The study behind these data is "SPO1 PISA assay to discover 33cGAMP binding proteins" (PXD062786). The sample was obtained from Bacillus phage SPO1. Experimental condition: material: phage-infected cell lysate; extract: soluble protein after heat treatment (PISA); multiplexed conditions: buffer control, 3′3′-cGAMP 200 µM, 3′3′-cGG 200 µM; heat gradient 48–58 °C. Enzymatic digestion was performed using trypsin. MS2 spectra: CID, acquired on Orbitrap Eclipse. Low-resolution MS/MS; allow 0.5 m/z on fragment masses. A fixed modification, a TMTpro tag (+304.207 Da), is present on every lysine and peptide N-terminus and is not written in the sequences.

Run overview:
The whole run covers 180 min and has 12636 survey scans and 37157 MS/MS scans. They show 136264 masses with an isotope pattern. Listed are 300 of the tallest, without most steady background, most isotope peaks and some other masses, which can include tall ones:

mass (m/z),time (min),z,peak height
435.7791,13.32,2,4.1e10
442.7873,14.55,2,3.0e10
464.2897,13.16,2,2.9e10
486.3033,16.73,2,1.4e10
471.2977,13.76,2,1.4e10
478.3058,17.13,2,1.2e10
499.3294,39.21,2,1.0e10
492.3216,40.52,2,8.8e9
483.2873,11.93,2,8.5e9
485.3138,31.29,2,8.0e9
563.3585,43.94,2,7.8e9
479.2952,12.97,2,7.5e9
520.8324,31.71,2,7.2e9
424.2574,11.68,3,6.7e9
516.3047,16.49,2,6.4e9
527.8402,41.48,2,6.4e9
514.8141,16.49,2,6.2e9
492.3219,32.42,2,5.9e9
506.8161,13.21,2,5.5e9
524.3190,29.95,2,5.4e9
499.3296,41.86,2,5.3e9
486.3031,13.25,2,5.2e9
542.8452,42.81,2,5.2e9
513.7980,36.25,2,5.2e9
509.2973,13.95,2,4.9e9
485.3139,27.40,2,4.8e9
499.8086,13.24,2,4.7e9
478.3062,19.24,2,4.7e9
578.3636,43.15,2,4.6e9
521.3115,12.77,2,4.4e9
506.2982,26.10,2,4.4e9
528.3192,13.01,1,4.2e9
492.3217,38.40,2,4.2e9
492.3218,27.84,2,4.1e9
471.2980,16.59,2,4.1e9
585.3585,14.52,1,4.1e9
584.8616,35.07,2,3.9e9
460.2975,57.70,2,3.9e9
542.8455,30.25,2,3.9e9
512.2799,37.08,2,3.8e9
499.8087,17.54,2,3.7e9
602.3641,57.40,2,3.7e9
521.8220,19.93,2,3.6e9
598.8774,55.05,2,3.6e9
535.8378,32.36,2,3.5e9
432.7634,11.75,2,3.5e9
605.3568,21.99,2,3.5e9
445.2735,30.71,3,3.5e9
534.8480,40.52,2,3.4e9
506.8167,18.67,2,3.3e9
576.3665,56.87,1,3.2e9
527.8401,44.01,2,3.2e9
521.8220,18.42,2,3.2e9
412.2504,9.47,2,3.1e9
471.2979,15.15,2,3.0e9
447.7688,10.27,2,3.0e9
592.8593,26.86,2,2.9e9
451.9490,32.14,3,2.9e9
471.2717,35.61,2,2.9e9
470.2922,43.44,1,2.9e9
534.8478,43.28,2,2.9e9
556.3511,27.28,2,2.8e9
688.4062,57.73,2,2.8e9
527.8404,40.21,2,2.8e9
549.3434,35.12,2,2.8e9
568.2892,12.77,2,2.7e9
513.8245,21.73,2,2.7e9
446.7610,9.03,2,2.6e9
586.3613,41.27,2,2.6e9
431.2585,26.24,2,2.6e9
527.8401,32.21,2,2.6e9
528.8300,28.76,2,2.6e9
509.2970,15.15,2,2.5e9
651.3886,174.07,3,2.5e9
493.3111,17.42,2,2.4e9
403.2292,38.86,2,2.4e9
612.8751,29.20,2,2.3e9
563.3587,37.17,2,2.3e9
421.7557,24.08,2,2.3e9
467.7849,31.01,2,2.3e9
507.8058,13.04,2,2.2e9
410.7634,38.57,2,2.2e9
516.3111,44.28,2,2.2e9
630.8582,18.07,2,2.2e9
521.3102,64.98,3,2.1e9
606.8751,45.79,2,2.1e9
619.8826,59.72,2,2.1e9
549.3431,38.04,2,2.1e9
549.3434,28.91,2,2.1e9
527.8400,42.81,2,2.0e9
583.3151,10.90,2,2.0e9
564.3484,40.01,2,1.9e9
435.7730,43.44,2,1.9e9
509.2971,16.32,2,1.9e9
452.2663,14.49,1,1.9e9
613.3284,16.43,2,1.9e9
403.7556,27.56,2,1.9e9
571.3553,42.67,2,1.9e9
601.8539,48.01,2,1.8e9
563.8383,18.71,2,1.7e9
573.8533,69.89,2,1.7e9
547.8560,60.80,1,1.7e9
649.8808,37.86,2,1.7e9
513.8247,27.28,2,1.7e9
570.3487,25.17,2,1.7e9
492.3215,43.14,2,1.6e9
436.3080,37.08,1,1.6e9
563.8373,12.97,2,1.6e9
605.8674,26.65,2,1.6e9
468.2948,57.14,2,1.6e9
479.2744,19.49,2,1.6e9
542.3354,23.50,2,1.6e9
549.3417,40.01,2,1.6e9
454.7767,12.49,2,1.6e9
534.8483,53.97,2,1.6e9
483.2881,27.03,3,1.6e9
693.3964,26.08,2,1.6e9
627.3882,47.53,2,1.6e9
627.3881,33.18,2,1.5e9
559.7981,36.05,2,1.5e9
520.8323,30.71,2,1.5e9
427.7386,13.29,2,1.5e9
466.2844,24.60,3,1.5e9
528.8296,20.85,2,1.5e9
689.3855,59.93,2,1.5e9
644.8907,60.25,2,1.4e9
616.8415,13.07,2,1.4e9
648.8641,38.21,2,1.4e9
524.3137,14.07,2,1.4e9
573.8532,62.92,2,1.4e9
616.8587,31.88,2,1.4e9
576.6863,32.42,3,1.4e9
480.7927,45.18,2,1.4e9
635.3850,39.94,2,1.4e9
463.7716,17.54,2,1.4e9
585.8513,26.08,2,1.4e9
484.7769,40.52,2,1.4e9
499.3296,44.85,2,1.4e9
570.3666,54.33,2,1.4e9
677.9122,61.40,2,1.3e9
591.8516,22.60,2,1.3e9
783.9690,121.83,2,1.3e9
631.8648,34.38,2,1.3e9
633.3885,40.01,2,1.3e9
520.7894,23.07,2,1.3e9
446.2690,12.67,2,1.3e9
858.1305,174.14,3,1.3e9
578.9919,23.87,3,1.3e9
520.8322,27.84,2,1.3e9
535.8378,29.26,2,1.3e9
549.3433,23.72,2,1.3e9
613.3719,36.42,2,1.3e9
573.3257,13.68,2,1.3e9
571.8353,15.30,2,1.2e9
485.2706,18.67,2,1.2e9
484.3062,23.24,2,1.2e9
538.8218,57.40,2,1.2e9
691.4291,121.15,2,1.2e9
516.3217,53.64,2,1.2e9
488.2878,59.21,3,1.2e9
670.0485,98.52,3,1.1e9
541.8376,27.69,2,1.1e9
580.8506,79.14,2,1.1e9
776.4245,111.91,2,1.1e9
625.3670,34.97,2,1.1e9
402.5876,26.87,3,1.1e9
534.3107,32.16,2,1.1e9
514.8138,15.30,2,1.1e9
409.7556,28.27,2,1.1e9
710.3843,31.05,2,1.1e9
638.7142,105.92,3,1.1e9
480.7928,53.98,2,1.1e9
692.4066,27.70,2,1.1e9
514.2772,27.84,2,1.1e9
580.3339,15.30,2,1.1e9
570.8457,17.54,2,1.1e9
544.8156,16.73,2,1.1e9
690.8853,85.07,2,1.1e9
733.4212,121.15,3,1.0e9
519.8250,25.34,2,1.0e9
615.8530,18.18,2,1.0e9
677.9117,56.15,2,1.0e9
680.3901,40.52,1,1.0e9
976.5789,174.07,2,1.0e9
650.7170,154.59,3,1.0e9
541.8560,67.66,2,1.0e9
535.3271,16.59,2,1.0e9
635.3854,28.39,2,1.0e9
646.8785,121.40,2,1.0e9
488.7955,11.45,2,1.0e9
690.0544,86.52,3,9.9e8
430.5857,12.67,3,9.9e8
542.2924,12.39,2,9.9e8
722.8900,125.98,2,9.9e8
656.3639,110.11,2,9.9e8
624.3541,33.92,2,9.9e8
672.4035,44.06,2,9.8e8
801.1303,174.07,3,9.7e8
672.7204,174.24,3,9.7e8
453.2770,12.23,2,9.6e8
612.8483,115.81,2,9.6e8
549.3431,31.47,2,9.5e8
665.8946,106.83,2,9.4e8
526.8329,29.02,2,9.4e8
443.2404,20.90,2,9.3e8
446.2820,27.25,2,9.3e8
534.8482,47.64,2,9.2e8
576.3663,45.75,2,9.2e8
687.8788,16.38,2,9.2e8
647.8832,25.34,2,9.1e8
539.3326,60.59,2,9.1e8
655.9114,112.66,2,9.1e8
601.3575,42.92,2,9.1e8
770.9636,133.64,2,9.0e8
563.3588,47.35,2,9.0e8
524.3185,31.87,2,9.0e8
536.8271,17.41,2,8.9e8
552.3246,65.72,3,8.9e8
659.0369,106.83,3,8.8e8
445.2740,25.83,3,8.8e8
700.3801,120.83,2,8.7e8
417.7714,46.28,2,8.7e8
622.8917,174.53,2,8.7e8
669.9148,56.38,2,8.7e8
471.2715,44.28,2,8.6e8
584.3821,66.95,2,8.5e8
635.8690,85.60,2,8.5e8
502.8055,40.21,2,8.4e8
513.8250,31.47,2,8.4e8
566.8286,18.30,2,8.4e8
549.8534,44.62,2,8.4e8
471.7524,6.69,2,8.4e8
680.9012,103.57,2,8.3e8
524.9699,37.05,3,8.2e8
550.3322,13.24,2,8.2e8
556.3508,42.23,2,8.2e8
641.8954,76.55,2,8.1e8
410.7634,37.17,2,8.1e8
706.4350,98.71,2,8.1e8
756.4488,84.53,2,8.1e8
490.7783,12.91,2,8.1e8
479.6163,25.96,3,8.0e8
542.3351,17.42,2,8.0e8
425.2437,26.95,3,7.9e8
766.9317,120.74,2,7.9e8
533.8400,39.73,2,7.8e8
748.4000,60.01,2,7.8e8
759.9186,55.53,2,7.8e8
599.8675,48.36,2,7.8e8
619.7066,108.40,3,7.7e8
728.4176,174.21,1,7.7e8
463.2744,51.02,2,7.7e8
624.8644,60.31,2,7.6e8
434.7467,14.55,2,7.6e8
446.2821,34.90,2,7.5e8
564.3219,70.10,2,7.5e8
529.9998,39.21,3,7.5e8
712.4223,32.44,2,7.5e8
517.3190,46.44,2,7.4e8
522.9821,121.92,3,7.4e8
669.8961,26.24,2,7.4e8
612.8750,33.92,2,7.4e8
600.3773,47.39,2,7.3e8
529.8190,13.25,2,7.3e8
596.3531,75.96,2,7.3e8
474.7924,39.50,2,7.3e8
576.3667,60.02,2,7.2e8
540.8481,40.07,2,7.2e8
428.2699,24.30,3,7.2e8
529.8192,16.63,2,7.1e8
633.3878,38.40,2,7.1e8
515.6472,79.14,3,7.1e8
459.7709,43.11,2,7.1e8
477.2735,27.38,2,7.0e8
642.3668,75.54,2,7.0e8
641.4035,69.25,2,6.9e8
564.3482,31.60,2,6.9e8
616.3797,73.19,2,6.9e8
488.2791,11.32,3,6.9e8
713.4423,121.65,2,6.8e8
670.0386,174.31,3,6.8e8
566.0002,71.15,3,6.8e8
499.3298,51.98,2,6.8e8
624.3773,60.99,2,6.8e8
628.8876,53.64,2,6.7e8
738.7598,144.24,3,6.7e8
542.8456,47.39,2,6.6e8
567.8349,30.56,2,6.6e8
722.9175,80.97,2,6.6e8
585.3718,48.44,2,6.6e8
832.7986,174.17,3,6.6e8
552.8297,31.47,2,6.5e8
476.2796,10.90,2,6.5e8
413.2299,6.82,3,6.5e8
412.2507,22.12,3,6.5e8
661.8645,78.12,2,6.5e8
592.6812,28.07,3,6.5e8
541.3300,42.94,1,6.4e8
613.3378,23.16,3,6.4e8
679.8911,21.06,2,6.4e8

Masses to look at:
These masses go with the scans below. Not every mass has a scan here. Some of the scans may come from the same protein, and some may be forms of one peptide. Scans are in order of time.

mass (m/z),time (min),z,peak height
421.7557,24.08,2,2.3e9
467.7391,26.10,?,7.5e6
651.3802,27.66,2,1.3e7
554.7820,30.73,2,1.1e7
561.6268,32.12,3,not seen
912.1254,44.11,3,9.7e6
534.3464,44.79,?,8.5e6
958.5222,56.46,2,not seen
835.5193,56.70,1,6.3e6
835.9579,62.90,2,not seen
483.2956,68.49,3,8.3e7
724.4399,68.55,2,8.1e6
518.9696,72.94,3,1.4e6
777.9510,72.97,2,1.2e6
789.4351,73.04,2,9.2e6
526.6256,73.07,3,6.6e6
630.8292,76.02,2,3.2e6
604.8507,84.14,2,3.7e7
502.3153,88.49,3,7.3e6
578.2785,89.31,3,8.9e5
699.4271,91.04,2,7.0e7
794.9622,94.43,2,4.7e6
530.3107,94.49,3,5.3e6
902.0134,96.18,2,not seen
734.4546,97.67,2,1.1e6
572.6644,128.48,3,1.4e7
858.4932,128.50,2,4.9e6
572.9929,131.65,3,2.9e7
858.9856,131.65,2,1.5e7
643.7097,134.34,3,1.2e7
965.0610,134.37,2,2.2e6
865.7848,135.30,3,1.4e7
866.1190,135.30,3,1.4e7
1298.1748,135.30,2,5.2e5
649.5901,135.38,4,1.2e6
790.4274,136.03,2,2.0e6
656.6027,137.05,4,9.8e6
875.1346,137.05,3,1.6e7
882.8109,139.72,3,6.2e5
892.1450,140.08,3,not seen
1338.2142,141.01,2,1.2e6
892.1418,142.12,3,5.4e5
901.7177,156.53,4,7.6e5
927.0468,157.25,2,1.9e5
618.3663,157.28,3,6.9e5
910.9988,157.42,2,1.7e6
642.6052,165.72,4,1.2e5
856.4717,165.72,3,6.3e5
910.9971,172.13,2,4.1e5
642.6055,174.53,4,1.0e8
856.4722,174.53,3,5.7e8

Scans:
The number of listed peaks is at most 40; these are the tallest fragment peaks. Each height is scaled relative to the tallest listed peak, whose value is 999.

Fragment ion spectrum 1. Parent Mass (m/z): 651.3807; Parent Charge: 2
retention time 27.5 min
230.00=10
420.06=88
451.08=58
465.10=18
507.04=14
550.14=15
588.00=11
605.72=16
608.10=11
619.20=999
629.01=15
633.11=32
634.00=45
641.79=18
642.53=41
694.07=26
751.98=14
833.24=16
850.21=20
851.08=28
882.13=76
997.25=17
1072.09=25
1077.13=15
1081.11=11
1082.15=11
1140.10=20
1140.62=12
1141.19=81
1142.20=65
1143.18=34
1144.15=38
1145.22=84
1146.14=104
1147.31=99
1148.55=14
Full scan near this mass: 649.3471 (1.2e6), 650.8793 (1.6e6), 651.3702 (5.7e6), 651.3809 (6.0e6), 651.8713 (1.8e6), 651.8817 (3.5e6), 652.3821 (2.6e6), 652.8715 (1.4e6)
Candidate sequences:
  DSTGSVK (high)
Annotation: 420.06 is b1, 451.08 is y1, 550.14 is y2, 619.20 is y3-H2O, 694.07 is y4, 851.08 is b6, 882.13 is y6

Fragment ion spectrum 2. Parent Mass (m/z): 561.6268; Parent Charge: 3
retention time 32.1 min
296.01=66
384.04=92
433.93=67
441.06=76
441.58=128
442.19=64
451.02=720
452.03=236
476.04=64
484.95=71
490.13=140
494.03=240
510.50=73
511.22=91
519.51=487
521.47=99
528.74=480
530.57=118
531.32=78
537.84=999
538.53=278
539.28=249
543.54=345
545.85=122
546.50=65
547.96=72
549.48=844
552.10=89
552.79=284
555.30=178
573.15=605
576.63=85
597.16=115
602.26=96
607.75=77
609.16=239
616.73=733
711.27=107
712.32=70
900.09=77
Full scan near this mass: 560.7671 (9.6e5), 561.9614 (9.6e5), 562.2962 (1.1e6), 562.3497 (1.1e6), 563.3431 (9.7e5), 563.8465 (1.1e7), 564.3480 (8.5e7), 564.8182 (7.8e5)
Candidate sequences:
  EYSTDSSASK (very high)
Annotation: 451.02 is y1, 452.03 is y1 isotope, 494.03 is b6++, 528.74 is b7-H2O++, 537.84 is b7++, 543.54 is y8++, 573.15 is b8++, 597.16 is b2, 607.75 is b9-H2O++, 609.16 is y3, 616.73 is b9++, 900.09 is b5

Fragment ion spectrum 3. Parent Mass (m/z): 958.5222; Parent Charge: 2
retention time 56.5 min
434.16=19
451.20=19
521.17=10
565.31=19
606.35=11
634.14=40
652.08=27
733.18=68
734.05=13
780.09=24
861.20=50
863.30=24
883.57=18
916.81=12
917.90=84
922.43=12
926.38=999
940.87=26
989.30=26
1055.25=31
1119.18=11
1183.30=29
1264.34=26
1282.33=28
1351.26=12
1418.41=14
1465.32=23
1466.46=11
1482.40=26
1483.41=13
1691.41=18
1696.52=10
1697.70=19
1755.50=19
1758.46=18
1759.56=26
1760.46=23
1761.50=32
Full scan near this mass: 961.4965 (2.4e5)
Candidate sequences:
  ESIVQQM[Oxidation]QSNK (very high)
Annotation: 652.08 is y3, 733.18 is b4, 734.05 is b4 isotope, 780.09 is y4, 861.20 is b5, 989.30 is b6, 1055.25 is y6, 1183.30 is y7, 1282.33 is y8, 1465.32 is b10, 1466.46 is b10 isotope, 1482.40 is y10, 1483.41 is y10 isotope

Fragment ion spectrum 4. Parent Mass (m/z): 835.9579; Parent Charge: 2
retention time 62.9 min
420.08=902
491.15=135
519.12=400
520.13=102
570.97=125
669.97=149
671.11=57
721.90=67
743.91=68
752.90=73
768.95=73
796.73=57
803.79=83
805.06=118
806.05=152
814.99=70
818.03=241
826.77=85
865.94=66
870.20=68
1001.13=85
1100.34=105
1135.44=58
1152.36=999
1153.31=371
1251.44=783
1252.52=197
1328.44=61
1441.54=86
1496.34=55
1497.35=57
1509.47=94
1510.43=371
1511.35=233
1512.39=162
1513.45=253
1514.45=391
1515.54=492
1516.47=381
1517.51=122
Candidate sequences:
  DVPANTVVGGNPAR (very high)
Annotation: 420.08 is b1, 491.15 is a2, 519.12 is b2, 520.13 is b2 isotope, 570.97 is y6, 669.97 is y7, 671.11 is y7 isotope, 826.77 is p-H2O++, 870.20 is y9, 1001.13 is b7, 1100.34 is b8, 1135.44 is y12-NH3, 1152.36 is y12, 1153.31 is y12 isotope, 1251.44 is y13, 1252.52 is y13 isotope, 1328.44 is b11, 1496.34 is b13, 1497.35 is b13 isotope

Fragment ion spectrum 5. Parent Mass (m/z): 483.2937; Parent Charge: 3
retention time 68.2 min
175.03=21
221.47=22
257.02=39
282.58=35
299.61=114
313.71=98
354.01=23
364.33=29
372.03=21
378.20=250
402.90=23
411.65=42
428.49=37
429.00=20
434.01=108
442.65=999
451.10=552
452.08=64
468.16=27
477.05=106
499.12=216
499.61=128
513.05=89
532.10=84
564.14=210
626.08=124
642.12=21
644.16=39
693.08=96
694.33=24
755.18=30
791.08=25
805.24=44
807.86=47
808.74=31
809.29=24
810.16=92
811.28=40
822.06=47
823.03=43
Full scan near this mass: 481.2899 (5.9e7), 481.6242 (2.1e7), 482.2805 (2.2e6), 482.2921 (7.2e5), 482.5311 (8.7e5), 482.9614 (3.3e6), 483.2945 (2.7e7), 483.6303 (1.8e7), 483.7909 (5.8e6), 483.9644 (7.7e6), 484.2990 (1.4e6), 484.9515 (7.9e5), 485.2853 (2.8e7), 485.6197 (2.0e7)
Candidate sequences:
  HAIEELK (high)
Protein: Gp34.85 (34.85, B6V322)
Annotation: 221.47 is b1++, 257.02 is b2++, 282.58 is y2++, 313.71 is b3++, 378.20 is b4++, 411.65 is y4++, 434.01 is y1-NH3 or b5-H2O++, 442.65 is b5++, 451.10 is y1, 452.08 is y1 isotope, 468.16 is y5++, 477.05 is p-H2O+++, 499.12 is b6++, 513.05 is b2, 564.14 is y2, 626.08 is b3, 693.08 is y3, 755.18 is b4, 805.24 is y4-NH3

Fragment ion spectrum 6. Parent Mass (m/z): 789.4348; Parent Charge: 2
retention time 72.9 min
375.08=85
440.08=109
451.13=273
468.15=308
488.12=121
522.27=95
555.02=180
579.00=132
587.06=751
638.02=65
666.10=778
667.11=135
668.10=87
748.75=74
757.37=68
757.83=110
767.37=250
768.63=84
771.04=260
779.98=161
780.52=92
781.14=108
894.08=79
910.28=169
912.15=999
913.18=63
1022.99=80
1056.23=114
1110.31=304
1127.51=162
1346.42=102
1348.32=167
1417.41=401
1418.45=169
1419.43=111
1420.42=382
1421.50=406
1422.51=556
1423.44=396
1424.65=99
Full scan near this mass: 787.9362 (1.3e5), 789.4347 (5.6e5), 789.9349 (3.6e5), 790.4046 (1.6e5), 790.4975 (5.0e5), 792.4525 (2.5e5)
Candidate sequences:
  YSLEDSGAK (very high)
Annotation: 440.08 is a1, 451.13 is y1, 468.15 is b1, 522.27 is y2, 555.02 is b2, 579.00 is y3, 666.10 is y4, 667.11 is y4 isotope, 779.98 is p-H2O++, 894.08 is b5-H2O, 910.28 is y6, 912.15 is b5, 913.18 is b5 isotope, 1056.23 is b7, 1110.31 is y8, 1127.51 is b8

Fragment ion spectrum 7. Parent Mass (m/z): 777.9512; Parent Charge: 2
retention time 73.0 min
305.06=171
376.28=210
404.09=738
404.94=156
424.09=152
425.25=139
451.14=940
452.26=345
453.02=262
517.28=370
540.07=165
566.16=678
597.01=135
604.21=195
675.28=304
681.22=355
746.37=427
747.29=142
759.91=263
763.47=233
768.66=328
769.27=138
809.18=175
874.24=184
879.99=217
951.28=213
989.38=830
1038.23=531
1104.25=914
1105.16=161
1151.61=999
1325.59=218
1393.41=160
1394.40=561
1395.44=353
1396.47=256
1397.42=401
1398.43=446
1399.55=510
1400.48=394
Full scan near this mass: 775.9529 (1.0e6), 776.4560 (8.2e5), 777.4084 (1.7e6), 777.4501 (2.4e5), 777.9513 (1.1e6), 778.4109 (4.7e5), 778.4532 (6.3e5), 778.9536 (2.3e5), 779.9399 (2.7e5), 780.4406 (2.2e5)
Candidate sequences:
  VISAAQDDK (very high)
Annotation: 404.09 is b1, 404.94 is b1 isotope, 451.14 is y1, 452.26 is y1 isotope, 517.28 is b2, 566.16 is y2, 604.21 is b3, 675.28 is b4, 681.22 is y3, 746.37 is b5, 747.29 is b5 isotope, 768.66 is p-H2O++, 809.18 is y4, 874.24 is b6, 951.28 is y6, 989.38 is b7, 1038.23 is y7, 1151.61 is y8

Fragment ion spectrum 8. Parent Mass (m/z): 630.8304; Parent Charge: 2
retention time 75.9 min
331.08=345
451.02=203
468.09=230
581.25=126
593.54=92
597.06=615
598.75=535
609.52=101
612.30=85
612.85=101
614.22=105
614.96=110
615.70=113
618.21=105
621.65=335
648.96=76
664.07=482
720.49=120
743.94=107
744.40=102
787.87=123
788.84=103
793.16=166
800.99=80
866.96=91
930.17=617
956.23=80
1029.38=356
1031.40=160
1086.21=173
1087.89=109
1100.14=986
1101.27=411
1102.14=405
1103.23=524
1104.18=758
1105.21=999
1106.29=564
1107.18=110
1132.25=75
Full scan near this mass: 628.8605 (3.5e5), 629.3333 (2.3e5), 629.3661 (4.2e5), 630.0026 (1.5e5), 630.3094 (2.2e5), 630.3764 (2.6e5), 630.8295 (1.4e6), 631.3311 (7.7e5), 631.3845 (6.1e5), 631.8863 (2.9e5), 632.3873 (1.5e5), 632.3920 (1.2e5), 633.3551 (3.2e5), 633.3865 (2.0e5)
Candidate sequences:
  YEFGEVGR (very high)
Annotation: 331.08 is y3, 468.09 is b1, 597.06 is b2, 621.65 is p-H2O++, 664.07 is y6, 743.94 is b3, 793.16 is y7, 800.99 is b4, 930.17 is b5, 1029.38 is b6, 1086.21 is b7

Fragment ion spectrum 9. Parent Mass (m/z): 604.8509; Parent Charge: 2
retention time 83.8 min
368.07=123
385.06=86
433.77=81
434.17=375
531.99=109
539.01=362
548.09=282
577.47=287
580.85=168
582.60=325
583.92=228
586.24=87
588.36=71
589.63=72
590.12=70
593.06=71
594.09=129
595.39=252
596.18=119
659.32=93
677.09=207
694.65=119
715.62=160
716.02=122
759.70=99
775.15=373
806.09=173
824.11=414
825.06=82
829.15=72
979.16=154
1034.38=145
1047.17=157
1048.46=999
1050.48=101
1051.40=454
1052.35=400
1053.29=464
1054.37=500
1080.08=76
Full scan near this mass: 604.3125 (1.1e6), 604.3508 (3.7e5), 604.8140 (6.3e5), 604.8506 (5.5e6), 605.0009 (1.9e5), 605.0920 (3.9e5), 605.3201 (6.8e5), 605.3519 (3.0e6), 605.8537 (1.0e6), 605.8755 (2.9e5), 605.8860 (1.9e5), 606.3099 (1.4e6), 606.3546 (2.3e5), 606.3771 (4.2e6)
Candidate sequences:
  EAATFPIR (high)
Annotation: 368.07 is y3-NH3, 385.06 is y3, 434.17 is b1, 531.99 is y4, 548.09 is a3, 677.09 is b4, 775.15 is y7, 806.09 is b5-H2O, 824.11 is b5, 825.06 is b5 isotope, 1034.38 is b7

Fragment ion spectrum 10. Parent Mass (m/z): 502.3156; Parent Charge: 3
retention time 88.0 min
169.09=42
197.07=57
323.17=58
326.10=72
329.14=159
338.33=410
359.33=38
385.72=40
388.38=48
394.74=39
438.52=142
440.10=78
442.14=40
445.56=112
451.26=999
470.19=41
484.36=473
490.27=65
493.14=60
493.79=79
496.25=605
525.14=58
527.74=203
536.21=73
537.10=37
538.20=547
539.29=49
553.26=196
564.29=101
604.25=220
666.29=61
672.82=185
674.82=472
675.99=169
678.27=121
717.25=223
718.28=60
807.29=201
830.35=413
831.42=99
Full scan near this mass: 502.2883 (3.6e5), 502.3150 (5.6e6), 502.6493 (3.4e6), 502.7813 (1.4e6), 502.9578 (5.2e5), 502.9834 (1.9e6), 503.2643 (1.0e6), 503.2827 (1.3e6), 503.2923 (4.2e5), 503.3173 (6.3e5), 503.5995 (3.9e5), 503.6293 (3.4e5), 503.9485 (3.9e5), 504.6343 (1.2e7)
Candidate sequences:
  AVEILHSK (very high)
Protein: Gp19.4 (19.4, B6V2R5)
Annotation: 338.33 is y3++ or y6-H2O+++, 359.33 is b4++, 385.72 is y4-H2O++, 394.74 is y4++, 442.14 is y5-H2O++, 451.26 is y1 or y5++, 484.36 is b6++, 496.25 is p-H2O+++, 527.74 is b7++, 538.20 is y2, 539.29 is y2 isotope, 604.25 is b3, 717.25 is b4, 718.28 is b4 isotope, 830.35 is b5, 831.42 is b5 isotope

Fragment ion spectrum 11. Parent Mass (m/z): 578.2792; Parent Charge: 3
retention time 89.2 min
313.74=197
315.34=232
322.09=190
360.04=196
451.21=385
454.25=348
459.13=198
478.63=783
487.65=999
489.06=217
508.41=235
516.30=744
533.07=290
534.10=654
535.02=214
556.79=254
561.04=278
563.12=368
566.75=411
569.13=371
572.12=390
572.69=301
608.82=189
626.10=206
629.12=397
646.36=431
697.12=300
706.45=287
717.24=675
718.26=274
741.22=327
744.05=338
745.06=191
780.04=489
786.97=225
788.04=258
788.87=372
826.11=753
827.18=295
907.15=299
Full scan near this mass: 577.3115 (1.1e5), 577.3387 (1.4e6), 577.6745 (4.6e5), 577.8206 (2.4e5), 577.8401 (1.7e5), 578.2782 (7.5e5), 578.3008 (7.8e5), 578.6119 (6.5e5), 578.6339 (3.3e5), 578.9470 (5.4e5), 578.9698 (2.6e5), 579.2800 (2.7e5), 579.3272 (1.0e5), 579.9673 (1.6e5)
Candidate sequences:
  NDYEYDLGHFR (very high)
Annotation: 315.34 is y5++, 322.09 is y2, 454.25 is y7++, 459.13 is y3, 516.30 is y4, 534.10 is b2, 535.02 is b2 isotope, 572.12 is p-H2O+++, 629.12 is y5, 697.12 is b3, 706.45 is b9++, 744.05 is y6, 745.06 is y6 isotope, 780.04 is b10++, 826.11 is b4, 827.18 is b4 isotope, 907.15 is y7

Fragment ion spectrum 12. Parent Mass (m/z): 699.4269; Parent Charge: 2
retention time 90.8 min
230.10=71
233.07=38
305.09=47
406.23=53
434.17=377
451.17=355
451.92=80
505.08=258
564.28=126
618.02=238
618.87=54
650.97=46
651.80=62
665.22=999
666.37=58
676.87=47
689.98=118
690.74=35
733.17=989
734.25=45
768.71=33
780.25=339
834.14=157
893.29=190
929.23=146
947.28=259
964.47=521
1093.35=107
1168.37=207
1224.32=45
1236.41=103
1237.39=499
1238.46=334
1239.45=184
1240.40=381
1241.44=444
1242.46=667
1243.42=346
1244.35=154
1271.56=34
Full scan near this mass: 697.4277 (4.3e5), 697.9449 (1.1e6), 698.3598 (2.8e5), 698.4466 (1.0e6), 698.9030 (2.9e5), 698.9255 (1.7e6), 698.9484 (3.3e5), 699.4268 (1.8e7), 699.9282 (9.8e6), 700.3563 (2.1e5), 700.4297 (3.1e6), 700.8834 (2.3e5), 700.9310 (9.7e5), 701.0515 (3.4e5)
Candidate sequences:
  EAIDTLK (very high)
Annotation: 406.23 is a1, 434.17 is b1, 451.17 is y1, 505.08 is b2, 564.28 is y2, 618.02 is b3, 618.87 is b3 isotope, 665.22 is y3, 666.37 is y3 isotope, 689.98 is p-H2O++, 733.17 is b4, 734.25 is b4 isotope, 780.25 is y4, 834.14 is b5, 893.29 is y5, 929.23 is b6-H2O, 947.28 is b6, 964.47 is y6

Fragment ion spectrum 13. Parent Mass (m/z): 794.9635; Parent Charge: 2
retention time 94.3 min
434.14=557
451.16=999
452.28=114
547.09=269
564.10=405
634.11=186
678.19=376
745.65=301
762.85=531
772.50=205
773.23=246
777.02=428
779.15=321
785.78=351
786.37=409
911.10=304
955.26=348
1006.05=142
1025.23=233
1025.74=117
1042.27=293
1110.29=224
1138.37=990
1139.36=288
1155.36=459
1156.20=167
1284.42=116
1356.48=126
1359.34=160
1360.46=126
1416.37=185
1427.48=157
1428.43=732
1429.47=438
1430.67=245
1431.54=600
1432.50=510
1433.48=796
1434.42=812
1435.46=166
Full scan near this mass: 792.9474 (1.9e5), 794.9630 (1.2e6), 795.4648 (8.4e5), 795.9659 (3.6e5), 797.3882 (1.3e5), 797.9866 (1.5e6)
Candidate sequences:
  ELSYNNIK (very high)
Annotation: 434.14 is b1, 451.16 is y1, 452.28 is y1 isotope, 547.09 is b2, 564.10 is y2, 634.11 is b3, 678.19 is y3, 779.15 is b4-H2O, 785.78 is p-H2O++, 911.10 is b5, 955.26 is y5, 1025.23 is b6, 1042.27 is y6, 1110.29 is a7, 1138.37 is b7, 1139.36 is b7 isotope, 1155.36 is y7, 1156.20 is y7 isotope

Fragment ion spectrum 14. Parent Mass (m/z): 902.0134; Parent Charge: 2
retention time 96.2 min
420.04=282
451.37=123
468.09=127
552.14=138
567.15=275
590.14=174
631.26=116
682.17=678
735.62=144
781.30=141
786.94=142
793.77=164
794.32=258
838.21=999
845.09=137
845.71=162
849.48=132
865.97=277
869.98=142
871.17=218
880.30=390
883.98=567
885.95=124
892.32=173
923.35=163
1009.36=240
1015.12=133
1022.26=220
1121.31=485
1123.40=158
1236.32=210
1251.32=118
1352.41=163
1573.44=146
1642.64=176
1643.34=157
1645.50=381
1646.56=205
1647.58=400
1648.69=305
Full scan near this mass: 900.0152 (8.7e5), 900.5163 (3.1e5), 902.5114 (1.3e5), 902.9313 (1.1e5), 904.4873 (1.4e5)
Candidate sequences:
  YVDVVENQTK (very high)
Annotation: 468.09 is b1, 552.14 is y2, 567.15 is b2, 682.17 is b3, 781.30 is b4, 794.32 is y4, 880.30 is b5, 923.35 is y5, 1009.36 is b6, 1022.26 is y6, 1121.31 is y7, 1123.40 is b7, 1251.32 is b8, 1352.41 is b9

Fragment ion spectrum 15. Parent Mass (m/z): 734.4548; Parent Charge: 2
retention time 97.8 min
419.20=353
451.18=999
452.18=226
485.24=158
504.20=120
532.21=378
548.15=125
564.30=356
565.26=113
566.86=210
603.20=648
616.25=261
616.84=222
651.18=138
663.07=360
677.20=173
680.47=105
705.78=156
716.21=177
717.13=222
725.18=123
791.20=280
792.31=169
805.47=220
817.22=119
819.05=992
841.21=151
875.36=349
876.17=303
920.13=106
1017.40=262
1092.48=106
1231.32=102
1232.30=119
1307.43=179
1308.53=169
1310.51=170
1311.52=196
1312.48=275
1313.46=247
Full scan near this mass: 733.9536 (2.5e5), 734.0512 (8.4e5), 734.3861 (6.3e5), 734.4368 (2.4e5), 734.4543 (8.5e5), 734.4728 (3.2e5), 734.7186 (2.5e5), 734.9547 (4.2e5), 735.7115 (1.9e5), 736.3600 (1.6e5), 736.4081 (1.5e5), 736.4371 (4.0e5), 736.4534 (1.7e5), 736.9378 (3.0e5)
Candidate sequences:
  ATADQLLK (very high)
Annotation: 451.18 is y1, 452.18 is y1 isotope, 548.15 is b3, 564.30 is y2, 565.26 is y2 isotope, 663.07 is b4, 677.20 is y3, 725.18 is p-H2O++, 791.20 is b5, 792.31 is b5 isotope, 805.47 is y4, 1017.40 is b7, 1092.48 is y7

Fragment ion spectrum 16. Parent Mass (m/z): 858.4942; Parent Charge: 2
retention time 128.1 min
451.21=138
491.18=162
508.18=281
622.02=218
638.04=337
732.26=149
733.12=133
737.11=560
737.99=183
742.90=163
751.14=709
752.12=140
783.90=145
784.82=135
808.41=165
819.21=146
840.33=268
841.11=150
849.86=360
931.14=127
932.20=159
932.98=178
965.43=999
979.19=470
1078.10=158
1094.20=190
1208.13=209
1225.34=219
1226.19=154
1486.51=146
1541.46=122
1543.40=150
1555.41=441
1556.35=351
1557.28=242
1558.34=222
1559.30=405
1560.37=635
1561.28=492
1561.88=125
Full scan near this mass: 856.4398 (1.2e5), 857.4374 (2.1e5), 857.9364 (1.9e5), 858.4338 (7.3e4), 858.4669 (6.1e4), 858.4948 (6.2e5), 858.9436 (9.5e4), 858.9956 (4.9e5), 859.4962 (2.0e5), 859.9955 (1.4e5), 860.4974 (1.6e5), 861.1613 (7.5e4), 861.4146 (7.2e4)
Candidate sequences:
  SVFVLDENGK (very high)
Annotation: 451.21 is y1, 491.18 is b2, 508.18 is y2, 622.02 is y3, 638.04 is b3, 737.11 is b4, 737.99 is b4 isotope, 751.14 is y4, 752.12 is y4 isotope, 965.43 is b6, 979.19 is y6, 1094.20 is b7, 1225.34 is y8, 1226.19 is y8 isotope

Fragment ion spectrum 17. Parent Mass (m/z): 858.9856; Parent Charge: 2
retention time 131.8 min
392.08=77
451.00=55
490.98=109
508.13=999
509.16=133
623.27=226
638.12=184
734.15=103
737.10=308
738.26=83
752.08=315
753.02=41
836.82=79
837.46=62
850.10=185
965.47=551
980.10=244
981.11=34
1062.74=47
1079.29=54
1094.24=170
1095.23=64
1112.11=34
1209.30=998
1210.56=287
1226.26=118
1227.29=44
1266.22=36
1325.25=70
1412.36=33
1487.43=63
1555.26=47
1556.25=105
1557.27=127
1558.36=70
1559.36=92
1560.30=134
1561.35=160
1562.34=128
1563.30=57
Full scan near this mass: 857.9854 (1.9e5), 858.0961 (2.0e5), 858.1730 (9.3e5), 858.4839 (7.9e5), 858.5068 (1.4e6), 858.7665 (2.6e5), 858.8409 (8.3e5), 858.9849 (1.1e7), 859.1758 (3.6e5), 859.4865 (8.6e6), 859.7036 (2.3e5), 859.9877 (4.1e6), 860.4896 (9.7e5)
Compared with scan 16, the neutral mass is about 0.98 Da heavier. Shared peaks include that scan's b2, b3, b4, b6, b7, y1 and y2.
Candidate sequences:
  SVFVLDEN[Deamidated]GK (very high)
Annotation: 392.08 is b1, 451.00 is y1, 490.98 is b2, 508.13 is y2, 509.16 is y2 isotope, 623.27 is y3, 638.12 is b3, 734.15 is y4-H2O, 737.10 is b4, 738.26 is b4 isotope, 752.08 is y4, 753.02 is y4 isotope, 965.47 is b6, 980.10 is y6, 981.11 is y6 isotope, 1079.29 is y7, 1094.24 is b7, 1095.23 is b7 isotope, 1209.30 is b8, 1226.26 is y8, 1227.29 is y8 isotope, 1266.22 is b9, 1325.25 is y9

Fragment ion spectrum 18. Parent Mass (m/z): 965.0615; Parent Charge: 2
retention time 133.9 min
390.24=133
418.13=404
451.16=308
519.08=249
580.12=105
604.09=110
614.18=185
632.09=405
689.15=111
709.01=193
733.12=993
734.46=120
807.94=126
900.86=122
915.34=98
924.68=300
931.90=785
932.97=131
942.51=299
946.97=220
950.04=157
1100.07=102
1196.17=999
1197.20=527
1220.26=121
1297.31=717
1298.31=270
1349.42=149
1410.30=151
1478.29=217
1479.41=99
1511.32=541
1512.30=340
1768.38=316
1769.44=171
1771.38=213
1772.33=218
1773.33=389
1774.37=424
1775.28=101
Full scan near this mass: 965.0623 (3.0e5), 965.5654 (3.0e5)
Candidate sequences:
  ITITPQYVEEK (very high)
Annotation: 390.24 is a1, 418.13 is b1, 451.16 is y1, 519.08 is b2, 580.12 is y2, 604.09 is a3, 614.18 is b3-H2O, 632.09 is b3, 709.01 is y3, 733.12 is b4, 1196.17 is y7, 1197.20 is y7 isotope, 1220.26 is b8, 1297.31 is y8, 1298.31 is y8 isotope, 1349.42 is b9, 1410.30 is y9

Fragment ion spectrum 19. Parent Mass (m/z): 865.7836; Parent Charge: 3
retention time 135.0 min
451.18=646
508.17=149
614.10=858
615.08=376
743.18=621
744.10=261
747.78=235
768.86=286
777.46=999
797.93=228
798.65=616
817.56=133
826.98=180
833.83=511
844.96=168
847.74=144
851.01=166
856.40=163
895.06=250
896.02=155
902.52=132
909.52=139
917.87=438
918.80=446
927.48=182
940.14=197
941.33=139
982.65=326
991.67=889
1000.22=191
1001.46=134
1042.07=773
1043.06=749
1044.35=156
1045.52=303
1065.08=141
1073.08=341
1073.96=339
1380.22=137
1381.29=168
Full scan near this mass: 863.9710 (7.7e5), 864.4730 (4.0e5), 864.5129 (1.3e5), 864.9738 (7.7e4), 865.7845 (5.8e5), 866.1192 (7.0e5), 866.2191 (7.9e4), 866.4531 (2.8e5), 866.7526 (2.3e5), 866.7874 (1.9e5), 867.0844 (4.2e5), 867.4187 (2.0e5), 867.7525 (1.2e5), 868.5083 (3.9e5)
Candidate sequences:
  SGTESEFPLQNTGSLEYK (very high)
Annotation: 451.18 is y1, 614.10 is y2, 615.08 is y2 isotope, 743.18 is y3, 744.10 is y3 isotope, 747.78 is b11++, 777.46 is y11++, 798.65 is b12++, 817.56 is b13-H2O++, 826.98 is b13++, 851.01 is y12++, 856.40 is y4, 895.06 is b6, 896.02 is b6 isotope, 917.87 is b15-H2O++, 991.67 is b16++, 1000.22 is y6, 1042.07 is b7, 1073.08 is b17++, 1380.22 is b10

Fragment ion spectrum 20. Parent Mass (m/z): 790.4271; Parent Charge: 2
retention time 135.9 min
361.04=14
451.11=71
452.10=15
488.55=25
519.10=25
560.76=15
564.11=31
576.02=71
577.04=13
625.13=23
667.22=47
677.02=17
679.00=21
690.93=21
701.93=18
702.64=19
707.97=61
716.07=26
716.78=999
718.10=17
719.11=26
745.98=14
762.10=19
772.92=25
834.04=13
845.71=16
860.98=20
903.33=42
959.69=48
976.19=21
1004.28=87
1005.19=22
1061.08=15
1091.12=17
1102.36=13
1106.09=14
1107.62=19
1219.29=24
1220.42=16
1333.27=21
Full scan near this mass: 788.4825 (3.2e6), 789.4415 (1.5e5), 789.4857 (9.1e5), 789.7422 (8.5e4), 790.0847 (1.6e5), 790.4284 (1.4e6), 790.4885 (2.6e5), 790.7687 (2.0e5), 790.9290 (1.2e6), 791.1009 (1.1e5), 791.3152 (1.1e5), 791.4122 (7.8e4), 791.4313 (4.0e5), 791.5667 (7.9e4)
Candidate sequences:
  TLSIDGLSQNVE (moderate)
Protein: Gp19.4 (19.4, B6V2R5), if the peptide is right
Annotation: 519.10 is b2, 576.02 is y5, 577.04 is y5 isotope, 719.11 is b4, 1004.28 is b7, 1005.19 is b7 isotope, 1219.29 is b9, 1220.42 is b9 isotope, 1333.27 is b10

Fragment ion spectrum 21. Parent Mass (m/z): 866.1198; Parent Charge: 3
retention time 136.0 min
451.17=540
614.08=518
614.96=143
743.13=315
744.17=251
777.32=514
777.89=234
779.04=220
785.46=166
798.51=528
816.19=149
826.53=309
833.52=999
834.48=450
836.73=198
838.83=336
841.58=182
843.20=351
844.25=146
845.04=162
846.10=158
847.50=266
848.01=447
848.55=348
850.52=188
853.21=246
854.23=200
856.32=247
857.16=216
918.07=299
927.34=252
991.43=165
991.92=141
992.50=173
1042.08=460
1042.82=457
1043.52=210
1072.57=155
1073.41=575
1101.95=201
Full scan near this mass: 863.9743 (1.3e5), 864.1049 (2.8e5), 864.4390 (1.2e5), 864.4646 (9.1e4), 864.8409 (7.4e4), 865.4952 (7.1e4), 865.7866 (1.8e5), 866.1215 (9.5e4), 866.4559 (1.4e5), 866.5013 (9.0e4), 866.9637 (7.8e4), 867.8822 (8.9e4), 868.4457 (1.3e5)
Candidate sequences:
  SGTESEFPLQNTGSLEYK with an M+1 precursor (high)
Annotation: 451.17 is y1, 614.08 is y2, 614.96 is y2 isotope, 743.13 is y3, 777.32 is y11++, 798.51 is b12++, 826.53 is b13++, 856.32 is y4, 927.34 is b15++, 991.43 is b16++

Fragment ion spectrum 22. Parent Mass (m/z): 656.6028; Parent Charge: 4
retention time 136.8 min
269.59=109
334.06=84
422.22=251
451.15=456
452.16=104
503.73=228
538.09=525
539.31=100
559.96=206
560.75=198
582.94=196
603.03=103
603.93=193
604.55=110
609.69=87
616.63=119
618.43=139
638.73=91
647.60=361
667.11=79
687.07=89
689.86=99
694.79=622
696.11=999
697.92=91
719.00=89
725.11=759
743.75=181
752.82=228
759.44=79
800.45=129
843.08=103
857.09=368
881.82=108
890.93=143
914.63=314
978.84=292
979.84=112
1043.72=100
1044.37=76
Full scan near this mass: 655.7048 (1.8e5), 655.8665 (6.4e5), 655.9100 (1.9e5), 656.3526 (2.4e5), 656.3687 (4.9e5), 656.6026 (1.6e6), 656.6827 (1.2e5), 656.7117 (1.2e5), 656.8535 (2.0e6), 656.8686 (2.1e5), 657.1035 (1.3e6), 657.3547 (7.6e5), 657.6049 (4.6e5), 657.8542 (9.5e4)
Candidate sequences:
  YEVM[Oxidation]YIIRPNIDEESK (very high)
Annotation: 269.59 is y2++, 334.06 is y3++, 451.15 is y1, 452.16 is y1 isotope, 538.09 is y2, 618.43 is y8++, 667.11 is y3, 694.79 is b8++, 696.11 is b3 or y9++, 743.75 is b9++ or y10-H2O++, 752.82 is y10++, 800.45 is b10++ or y11-H2O++, 843.08 is b4, 857.09 is b11++, 881.82 is y12-H2O++, 890.93 is y12++, 914.63 is b12++, 978.84 is b13++, 1043.72 is b14++

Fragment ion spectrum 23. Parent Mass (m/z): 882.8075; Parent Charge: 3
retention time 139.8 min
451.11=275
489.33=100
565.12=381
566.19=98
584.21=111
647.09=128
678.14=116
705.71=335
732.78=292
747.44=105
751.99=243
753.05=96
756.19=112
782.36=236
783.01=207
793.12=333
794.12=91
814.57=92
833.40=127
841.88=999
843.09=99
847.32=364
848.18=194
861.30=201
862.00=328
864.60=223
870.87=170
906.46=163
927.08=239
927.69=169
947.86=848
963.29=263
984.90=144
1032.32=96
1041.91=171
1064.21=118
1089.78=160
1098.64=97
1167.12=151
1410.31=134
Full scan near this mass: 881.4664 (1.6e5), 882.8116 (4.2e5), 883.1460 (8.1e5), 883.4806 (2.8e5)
Candidate sequences:
  AYTANDGGISGVTATGIDLNK (high)
Annotation: 451.11 is y1, 565.12 is y2, 566.19 is y2 isotope, 584.21 is b9++, 647.09 is b11-H2O++, 678.14 is y3, 705.71 is b12++, 756.19 is b13++, 793.12 is y4, 794.12 is y4 isotope, 833.40 is b15-H2O++, 862.00 is b16-H2O++, 870.87 is b16++, 906.46 is y5, 927.08 is b17++, 963.29 is y6, 984.90 is b18++, 1032.32 is b19-H2O++, 1041.91 is b19++, 1064.21 is y7, 1098.64 is b20++, 1410.31 is b12

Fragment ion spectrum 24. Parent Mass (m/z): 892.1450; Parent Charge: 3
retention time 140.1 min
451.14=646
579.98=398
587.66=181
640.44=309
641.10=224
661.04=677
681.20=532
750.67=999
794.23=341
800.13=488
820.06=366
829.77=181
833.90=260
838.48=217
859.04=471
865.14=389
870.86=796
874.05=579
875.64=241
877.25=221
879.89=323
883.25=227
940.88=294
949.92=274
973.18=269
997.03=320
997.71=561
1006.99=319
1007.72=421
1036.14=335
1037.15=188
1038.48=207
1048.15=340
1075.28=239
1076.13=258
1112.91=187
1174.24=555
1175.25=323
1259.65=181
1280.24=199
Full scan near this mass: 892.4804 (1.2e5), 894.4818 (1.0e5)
Candidate sequences:
  LVGSPPGYVGYDEGGQLTEK (high)
Annotation: 451.14 is y1, 579.98 is y2, 587.66 is b9++, 661.04 is b4, 681.20 is y3, 750.67 is y11++, 794.23 is y4, 800.13 is y12++, 820.06 is b13++, 877.25 is b15++, 940.88 is b16++, 949.92 is y15-H2O++, 997.71 is b17++, 1007.72 is y16++, 1036.14 is y7, 1037.15 is y7 isotope, 1048.15 is b18++, 1075.28 is b8, 1112.91 is b19++, 1174.24 is b9, 1175.25 is b9 isotope, 1280.24 is y9

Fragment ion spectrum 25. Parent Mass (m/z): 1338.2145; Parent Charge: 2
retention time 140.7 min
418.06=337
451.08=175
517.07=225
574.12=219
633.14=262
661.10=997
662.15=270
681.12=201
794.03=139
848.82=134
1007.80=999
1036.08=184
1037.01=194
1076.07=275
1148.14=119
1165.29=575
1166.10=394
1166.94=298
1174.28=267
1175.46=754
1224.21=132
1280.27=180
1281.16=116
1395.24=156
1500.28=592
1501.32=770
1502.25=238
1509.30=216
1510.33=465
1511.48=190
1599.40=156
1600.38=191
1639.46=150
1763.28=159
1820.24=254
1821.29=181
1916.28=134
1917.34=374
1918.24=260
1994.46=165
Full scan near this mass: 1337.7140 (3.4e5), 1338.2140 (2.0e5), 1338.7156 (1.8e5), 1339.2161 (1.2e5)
Candidate sequences:
  LVGSPPGYVGYDEGGQLTEK with an M+1 precursor (very high)
Annotation: 418.06 is b1, 451.08 is y1, 517.07 is b2, 574.12 is b3, 633.14 is a4, 661.10 is b4, 662.15 is b4 isotope, 681.12 is y3, 794.03 is y4, 1007.80 is y16++, 1165.29 is y8, 1166.10 is y8 isotope, 1174.28 is b9, 1280.27 is y9, 1281.16 is y9 isotope, 1500.28 is y11, 1509.30 is b12, 1599.40 is y12, 1600.38 is y12 isotope

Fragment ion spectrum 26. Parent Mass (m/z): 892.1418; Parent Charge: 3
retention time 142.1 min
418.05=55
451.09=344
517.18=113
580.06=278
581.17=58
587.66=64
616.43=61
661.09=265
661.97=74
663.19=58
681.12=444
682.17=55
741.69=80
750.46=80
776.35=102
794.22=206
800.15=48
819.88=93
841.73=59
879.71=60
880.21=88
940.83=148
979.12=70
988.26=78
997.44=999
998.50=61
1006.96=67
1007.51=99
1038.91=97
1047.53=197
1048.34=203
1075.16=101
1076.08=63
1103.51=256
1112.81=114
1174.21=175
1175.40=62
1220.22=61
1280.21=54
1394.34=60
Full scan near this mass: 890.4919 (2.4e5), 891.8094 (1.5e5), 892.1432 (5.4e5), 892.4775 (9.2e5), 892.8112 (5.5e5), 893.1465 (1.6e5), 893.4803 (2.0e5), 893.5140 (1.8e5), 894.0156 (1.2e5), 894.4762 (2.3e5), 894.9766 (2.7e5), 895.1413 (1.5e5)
The same precursor as scan 24, but 2 min later. The peaks in common include scan 24's y1, y2, y3, y4, y9, y11++, y12++ and y16++.
Candidate sequences:
  LVGSPPGYVGYDEGGQLTEK (very high)
Annotation: 418.05 is b1, 451.09 is y1, 517.18 is b2, 580.06 is y2, 581.17 is y2 isotope, 616.43 is b10++, 661.09 is b4, 661.97 is b4 isotope, 681.12 is y3, 682.17 is y3 isotope, 741.69 is y11-H2O++, 750.46 is y11++, 776.35 is y4-H2O, 794.22 is y4, 800.15 is y12++, 819.88 is b13++, 940.83 is b16++, 979.12 is y6, 988.26 is b17-H2O++, 997.44 is b17++, 1007.51 is y16++, 1038.91 is b18-H2O++, 1048.34 is b18++, 1075.16 is b8, 1076.08 is b8 isotope, 1103.51 is b19-H2O++, 1112.81 is b19++, 1174.21 is b9, 1175.40 is b9 isotope, 1280.21 is y9, 1394.34 is b11

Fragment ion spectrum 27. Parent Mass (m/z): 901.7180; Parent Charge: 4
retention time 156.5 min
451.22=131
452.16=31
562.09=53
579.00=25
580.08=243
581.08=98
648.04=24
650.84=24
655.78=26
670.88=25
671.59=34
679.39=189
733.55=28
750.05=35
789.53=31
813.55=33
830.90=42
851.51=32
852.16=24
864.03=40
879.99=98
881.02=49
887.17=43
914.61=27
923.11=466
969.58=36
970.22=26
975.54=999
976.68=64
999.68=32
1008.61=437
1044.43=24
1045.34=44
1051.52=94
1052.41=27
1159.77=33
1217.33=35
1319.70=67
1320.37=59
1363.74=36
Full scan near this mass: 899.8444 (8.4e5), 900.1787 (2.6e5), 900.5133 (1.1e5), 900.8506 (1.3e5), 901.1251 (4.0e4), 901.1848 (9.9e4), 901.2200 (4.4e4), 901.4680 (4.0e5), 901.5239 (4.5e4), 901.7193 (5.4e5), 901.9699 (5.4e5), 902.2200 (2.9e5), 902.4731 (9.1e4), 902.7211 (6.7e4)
Candidate sequences:
  EM[Oxidation]KPETAGSFAAPFTEDGFSQAVEK with an M+1 precursor (very high)
Annotation: 451.22 is y1, 452.16 is y1 isotope, 562.09 is y2-H2O, 580.08 is y2, 670.88 is b6++, 679.39 is y3, 879.99 is y13++, 923.11 is b12++, 1008.61 is y23+++ or b23+++, 1319.70 is b19++

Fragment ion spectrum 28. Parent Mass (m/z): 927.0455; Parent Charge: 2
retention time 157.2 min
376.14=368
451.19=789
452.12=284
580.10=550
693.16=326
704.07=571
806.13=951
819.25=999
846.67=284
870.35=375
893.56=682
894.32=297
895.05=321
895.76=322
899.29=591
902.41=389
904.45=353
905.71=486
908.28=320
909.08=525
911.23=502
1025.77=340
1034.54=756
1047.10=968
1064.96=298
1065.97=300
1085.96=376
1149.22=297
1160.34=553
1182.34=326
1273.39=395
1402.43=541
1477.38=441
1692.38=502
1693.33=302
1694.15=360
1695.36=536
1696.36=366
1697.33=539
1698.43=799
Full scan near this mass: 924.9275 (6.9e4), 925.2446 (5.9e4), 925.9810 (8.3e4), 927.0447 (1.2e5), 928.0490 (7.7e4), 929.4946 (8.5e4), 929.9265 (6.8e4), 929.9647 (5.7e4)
Candidate sequences:
  AASGIDIDLIEK (very high)
Annotation: 376.14 is b1, 451.19 is y1, 452.12 is y1 isotope, 580.10 is y2, 693.16 is y3, 704.07 is b5, 806.13 is y4, 819.25 is b6, 1034.54 is y6, 1047.10 is b8, 1149.22 is y7, 1160.34 is b9, 1273.39 is b10, 1402.43 is b11, 1477.38 is y11

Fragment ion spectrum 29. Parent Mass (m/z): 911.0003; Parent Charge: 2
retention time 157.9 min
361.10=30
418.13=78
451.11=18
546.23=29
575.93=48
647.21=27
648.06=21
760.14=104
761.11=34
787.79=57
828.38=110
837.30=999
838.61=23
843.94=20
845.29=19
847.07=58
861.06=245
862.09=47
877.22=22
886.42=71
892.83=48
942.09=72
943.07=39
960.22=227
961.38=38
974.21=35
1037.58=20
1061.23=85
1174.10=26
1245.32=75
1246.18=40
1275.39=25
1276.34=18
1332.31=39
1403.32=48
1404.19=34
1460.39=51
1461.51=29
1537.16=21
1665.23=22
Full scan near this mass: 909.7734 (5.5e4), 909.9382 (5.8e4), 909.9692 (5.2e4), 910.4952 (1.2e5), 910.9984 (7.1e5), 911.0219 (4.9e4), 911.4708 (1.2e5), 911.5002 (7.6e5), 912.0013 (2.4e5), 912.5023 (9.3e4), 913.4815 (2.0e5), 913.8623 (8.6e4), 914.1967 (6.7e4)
Candidate sequences:
  IGATLSIDGLSQNVE (very high)
Protein: Gp19.4 (19.4, B6V2R5)
Annotation: 361.10 is y3, 418.13 is b1, 546.23 is b3, 575.93 is y5, 647.21 is b4, 760.14 is b5, 761.11 is b5 isotope, 843.94 is y8-NH3, 847.07 is b6, 861.06 is y8, 862.09 is y8 isotope, 960.22 is b7, 961.38 is b7 isotope, 974.21 is y9, 1061.23 is y10, 1174.10 is y11, 1245.32 is b10, 1246.18 is b10 isotope, 1275.39 is y12, 1276.34 is y12 isotope, 1332.31 is b11, 1403.32 is y14, 1404.19 is y14 isotope, 1460.39 is b12, 1461.51 is b12 isotope

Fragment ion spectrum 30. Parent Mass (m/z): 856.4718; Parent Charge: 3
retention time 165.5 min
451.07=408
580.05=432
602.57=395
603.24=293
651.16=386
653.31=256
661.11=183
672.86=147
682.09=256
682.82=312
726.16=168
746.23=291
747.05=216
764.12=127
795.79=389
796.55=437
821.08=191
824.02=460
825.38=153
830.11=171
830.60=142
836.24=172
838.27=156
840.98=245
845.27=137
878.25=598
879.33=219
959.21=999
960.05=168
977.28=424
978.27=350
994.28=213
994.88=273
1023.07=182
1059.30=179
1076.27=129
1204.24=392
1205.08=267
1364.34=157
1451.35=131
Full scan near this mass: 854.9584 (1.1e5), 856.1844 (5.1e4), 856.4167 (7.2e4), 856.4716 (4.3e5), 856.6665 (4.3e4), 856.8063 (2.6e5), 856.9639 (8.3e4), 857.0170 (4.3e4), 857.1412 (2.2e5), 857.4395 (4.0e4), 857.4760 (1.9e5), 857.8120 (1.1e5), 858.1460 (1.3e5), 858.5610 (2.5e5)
Candidate sequences:
  DETGIVDAVTDAVVNLAEK (very high)
Protein: Gp19.4 (19.4, B6V2R5)
Annotation: 451.07 is y1, 580.05 is y2, 602.57 is b9++, 651.16 is y3, 653.31 is b10++, 682.82 is y10++, 746.23 is b12++ or y4-H2O, 764.12 is y4, 795.79 is b13++, 825.38 is y13++, 836.24 is b14-H2O++, 845.27 is b14++, 878.25 is y5, 879.33 is y5 isotope, 959.21 is y16++ or b16++, 977.28 is y6, 994.88 is b17++, 1059.30 is y7-NH3 or b18++, 1076.27 is y7, 1204.24 is b9, 1205.08 is b9 isotope

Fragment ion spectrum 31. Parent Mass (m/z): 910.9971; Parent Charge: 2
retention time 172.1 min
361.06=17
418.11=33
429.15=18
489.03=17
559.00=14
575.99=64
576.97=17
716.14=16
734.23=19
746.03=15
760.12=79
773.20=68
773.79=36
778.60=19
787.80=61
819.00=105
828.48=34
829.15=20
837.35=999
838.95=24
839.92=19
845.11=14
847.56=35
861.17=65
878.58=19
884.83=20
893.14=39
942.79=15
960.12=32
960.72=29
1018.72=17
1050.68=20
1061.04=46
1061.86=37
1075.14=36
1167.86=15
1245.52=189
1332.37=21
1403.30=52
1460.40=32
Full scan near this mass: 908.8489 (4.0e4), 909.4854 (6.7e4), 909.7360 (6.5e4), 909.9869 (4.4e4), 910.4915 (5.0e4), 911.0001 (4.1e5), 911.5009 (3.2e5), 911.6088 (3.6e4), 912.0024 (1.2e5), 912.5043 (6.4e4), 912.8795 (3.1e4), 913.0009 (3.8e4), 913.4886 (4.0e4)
The same precursor as scan 29, but 14 min later. Recurring here: scan 29's b7, b10, b11, b12, y5, y8, y10 and y14.
Candidate sequences:
  IGATLSIDGLSQNVE (very high)
Protein: Gp19.4 (19.4, B6V2R5)
Annotation: 418.11 is b1, 489.03 is y4, 575.99 is y5, 576.97 is y5 isotope, 760.12 is b5, 861.17 is y8, 960.12 is b7, 1061.04 is y10, 1061.86 is y10 isotope, 1075.14 is b8, 1245.52 is b10, 1332.37 is b11, 1403.30 is y14, 1460.40 is b12

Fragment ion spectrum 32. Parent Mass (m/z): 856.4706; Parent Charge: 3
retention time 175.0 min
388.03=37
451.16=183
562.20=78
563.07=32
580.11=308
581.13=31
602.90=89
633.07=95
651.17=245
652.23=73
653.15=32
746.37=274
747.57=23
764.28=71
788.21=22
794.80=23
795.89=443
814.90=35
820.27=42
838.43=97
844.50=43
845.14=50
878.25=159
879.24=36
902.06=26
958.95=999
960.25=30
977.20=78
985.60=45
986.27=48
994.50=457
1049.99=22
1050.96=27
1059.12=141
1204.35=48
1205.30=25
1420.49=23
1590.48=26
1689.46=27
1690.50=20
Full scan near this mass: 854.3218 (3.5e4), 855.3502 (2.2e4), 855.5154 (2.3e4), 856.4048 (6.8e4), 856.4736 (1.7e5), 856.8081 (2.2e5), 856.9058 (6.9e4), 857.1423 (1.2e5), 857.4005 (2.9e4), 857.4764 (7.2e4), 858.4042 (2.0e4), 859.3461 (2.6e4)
Same precursor as scan 30, but 10 min later. Recurring here: scan 30's b13++, b14++, b17++, y1, y2, y3, y4 and y5.
Candidate sequences:
  DETGIVDAVTDAVVNLAEK (very high)
Protein: Gp19.4 (19.4, B6V2R5)
Annotation: 451.16 is y1, 562.20 is y2-H2O, 563.07 is y2-H2O isotope, 580.11 is y2, 581.13 is y2 isotope, 602.90 is b9++, 633.07 is b3-NH3 or y3-H2O, 651.17 is y3, 652.23 is y3 isotope, 746.37 is b12++, 764.28 is y4, 795.89 is b13++, 820.27 is b5, 845.14 is b14++, 878.25 is y5, 879.24 is y5 isotope, 958.95 is b16++, 994.50 is b17++, 1049.99 is b18-H2O++, 1059.12 is b18++, 1204.35 is b9, 1205.30 is b9 isotope, 1420.49 is b11, 1590.48 is b13

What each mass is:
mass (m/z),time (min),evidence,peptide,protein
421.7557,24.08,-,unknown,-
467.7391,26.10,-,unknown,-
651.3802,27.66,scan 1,DSTGSVK,-
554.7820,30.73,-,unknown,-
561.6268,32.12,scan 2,EYSTDSSASK,-
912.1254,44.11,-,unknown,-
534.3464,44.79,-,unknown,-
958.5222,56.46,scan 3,ESIVQQM[Oxidation]QSNK,-
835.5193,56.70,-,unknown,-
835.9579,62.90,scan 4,DVPANTVVGGNPAR,-
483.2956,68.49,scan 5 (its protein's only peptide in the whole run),HAIEELK,Gp34.85 (B6V322) (rests on one peptide)
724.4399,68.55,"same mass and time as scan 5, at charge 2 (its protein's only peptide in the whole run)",HAIEELK,Gp34.85 (B6V322) (rests on one peptide)
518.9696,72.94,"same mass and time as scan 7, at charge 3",VISAAQDDK,-
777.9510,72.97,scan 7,VISAAQDDK,-
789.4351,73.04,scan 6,YSLEDSGAK,-
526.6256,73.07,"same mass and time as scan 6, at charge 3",YSLEDSGAK,-
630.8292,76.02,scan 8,YEFGEVGR,-
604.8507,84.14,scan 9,EAATFPIR,-
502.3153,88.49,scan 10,AVEILHSK,Gp19.4 (B6V2R5)
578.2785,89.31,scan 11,NDYEYDLGHFR,-
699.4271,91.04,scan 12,EAIDTLK,-
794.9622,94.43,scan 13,ELSYNNIK,-
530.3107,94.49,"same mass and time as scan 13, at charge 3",ELSYNNIK,-
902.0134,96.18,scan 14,YVDVVENQTK,-
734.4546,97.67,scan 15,ATADQLLK,-
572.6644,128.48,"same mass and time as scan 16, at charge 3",SVFVLDENGK,-
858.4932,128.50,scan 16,SVFVLDENGK,-
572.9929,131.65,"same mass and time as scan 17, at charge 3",SVFVLDEN[Deamidated]GK,-
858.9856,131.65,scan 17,SVFVLDEN[Deamidated]GK,-
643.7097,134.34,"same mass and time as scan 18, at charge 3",ITITPQYVEEK,-
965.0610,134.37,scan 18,ITITPQYVEEK,-
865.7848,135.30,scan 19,SGTESEFPLQNTGSLEYK,-
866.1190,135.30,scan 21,SGTESEFPLQNTGSLEYK with an M+1 precursor,-
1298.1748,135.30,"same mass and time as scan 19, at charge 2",SGTESEFPLQNTGSLEYK,-
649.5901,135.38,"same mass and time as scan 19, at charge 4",SGTESEFPLQNTGSLEYK,-
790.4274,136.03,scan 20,TLSIDGLSQNVE (uncertain),"Gp19.4 (B6V2R5), if the peptide is right"
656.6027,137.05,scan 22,YEVM[Oxidation]YIIRPNIDEESK,-
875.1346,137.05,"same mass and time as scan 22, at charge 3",YEVM[Oxidation]YIIRPNIDEESK,-
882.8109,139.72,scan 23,AYTANDGGISGVTATGIDLNK,-
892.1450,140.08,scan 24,LVGSPPGYVGYDEGGQLTEK,-
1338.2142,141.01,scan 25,LVGSPPGYVGYDEGGQLTEK with an M+1 precursor,-
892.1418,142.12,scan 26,LVGSPPGYVGYDEGGQLTEK,-
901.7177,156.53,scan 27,EM[Oxidation]KPETAGSFAAPFTEDGFSQAVEK with an M+1 precursor,-
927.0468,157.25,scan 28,AASGIDIDLIEK,-
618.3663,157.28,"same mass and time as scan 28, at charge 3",AASGIDIDLIEK,-
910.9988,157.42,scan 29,IGATLSIDGLSQNVE,Gp19.4 (B6V2R5)
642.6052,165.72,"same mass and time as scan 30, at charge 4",DETGIVDAVTDAVVNLAEK,Gp19.4 (B6V2R5)
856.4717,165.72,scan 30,DETGIVDAVTDAVVNLAEK,Gp19.4 (B6V2R5)
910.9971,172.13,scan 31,IGATLSIDGLSQNVE,Gp19.4 (B6V2R5)
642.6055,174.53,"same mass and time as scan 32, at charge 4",DETGIVDAVTDAVVNLAEK,Gp19.4 (B6V2R5)
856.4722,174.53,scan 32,DETGIVDAVTDAVVNLAEK,Gp19.4 (B6V2R5)

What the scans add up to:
- Scans 10, 29, 30, 31 and 32: 3 peptides of Gp19.4 (19.4, B6V2R5). These scans cover residues 42-60, 78-85 and 110-124 of its 124 residues. Scan 20 may belong here too.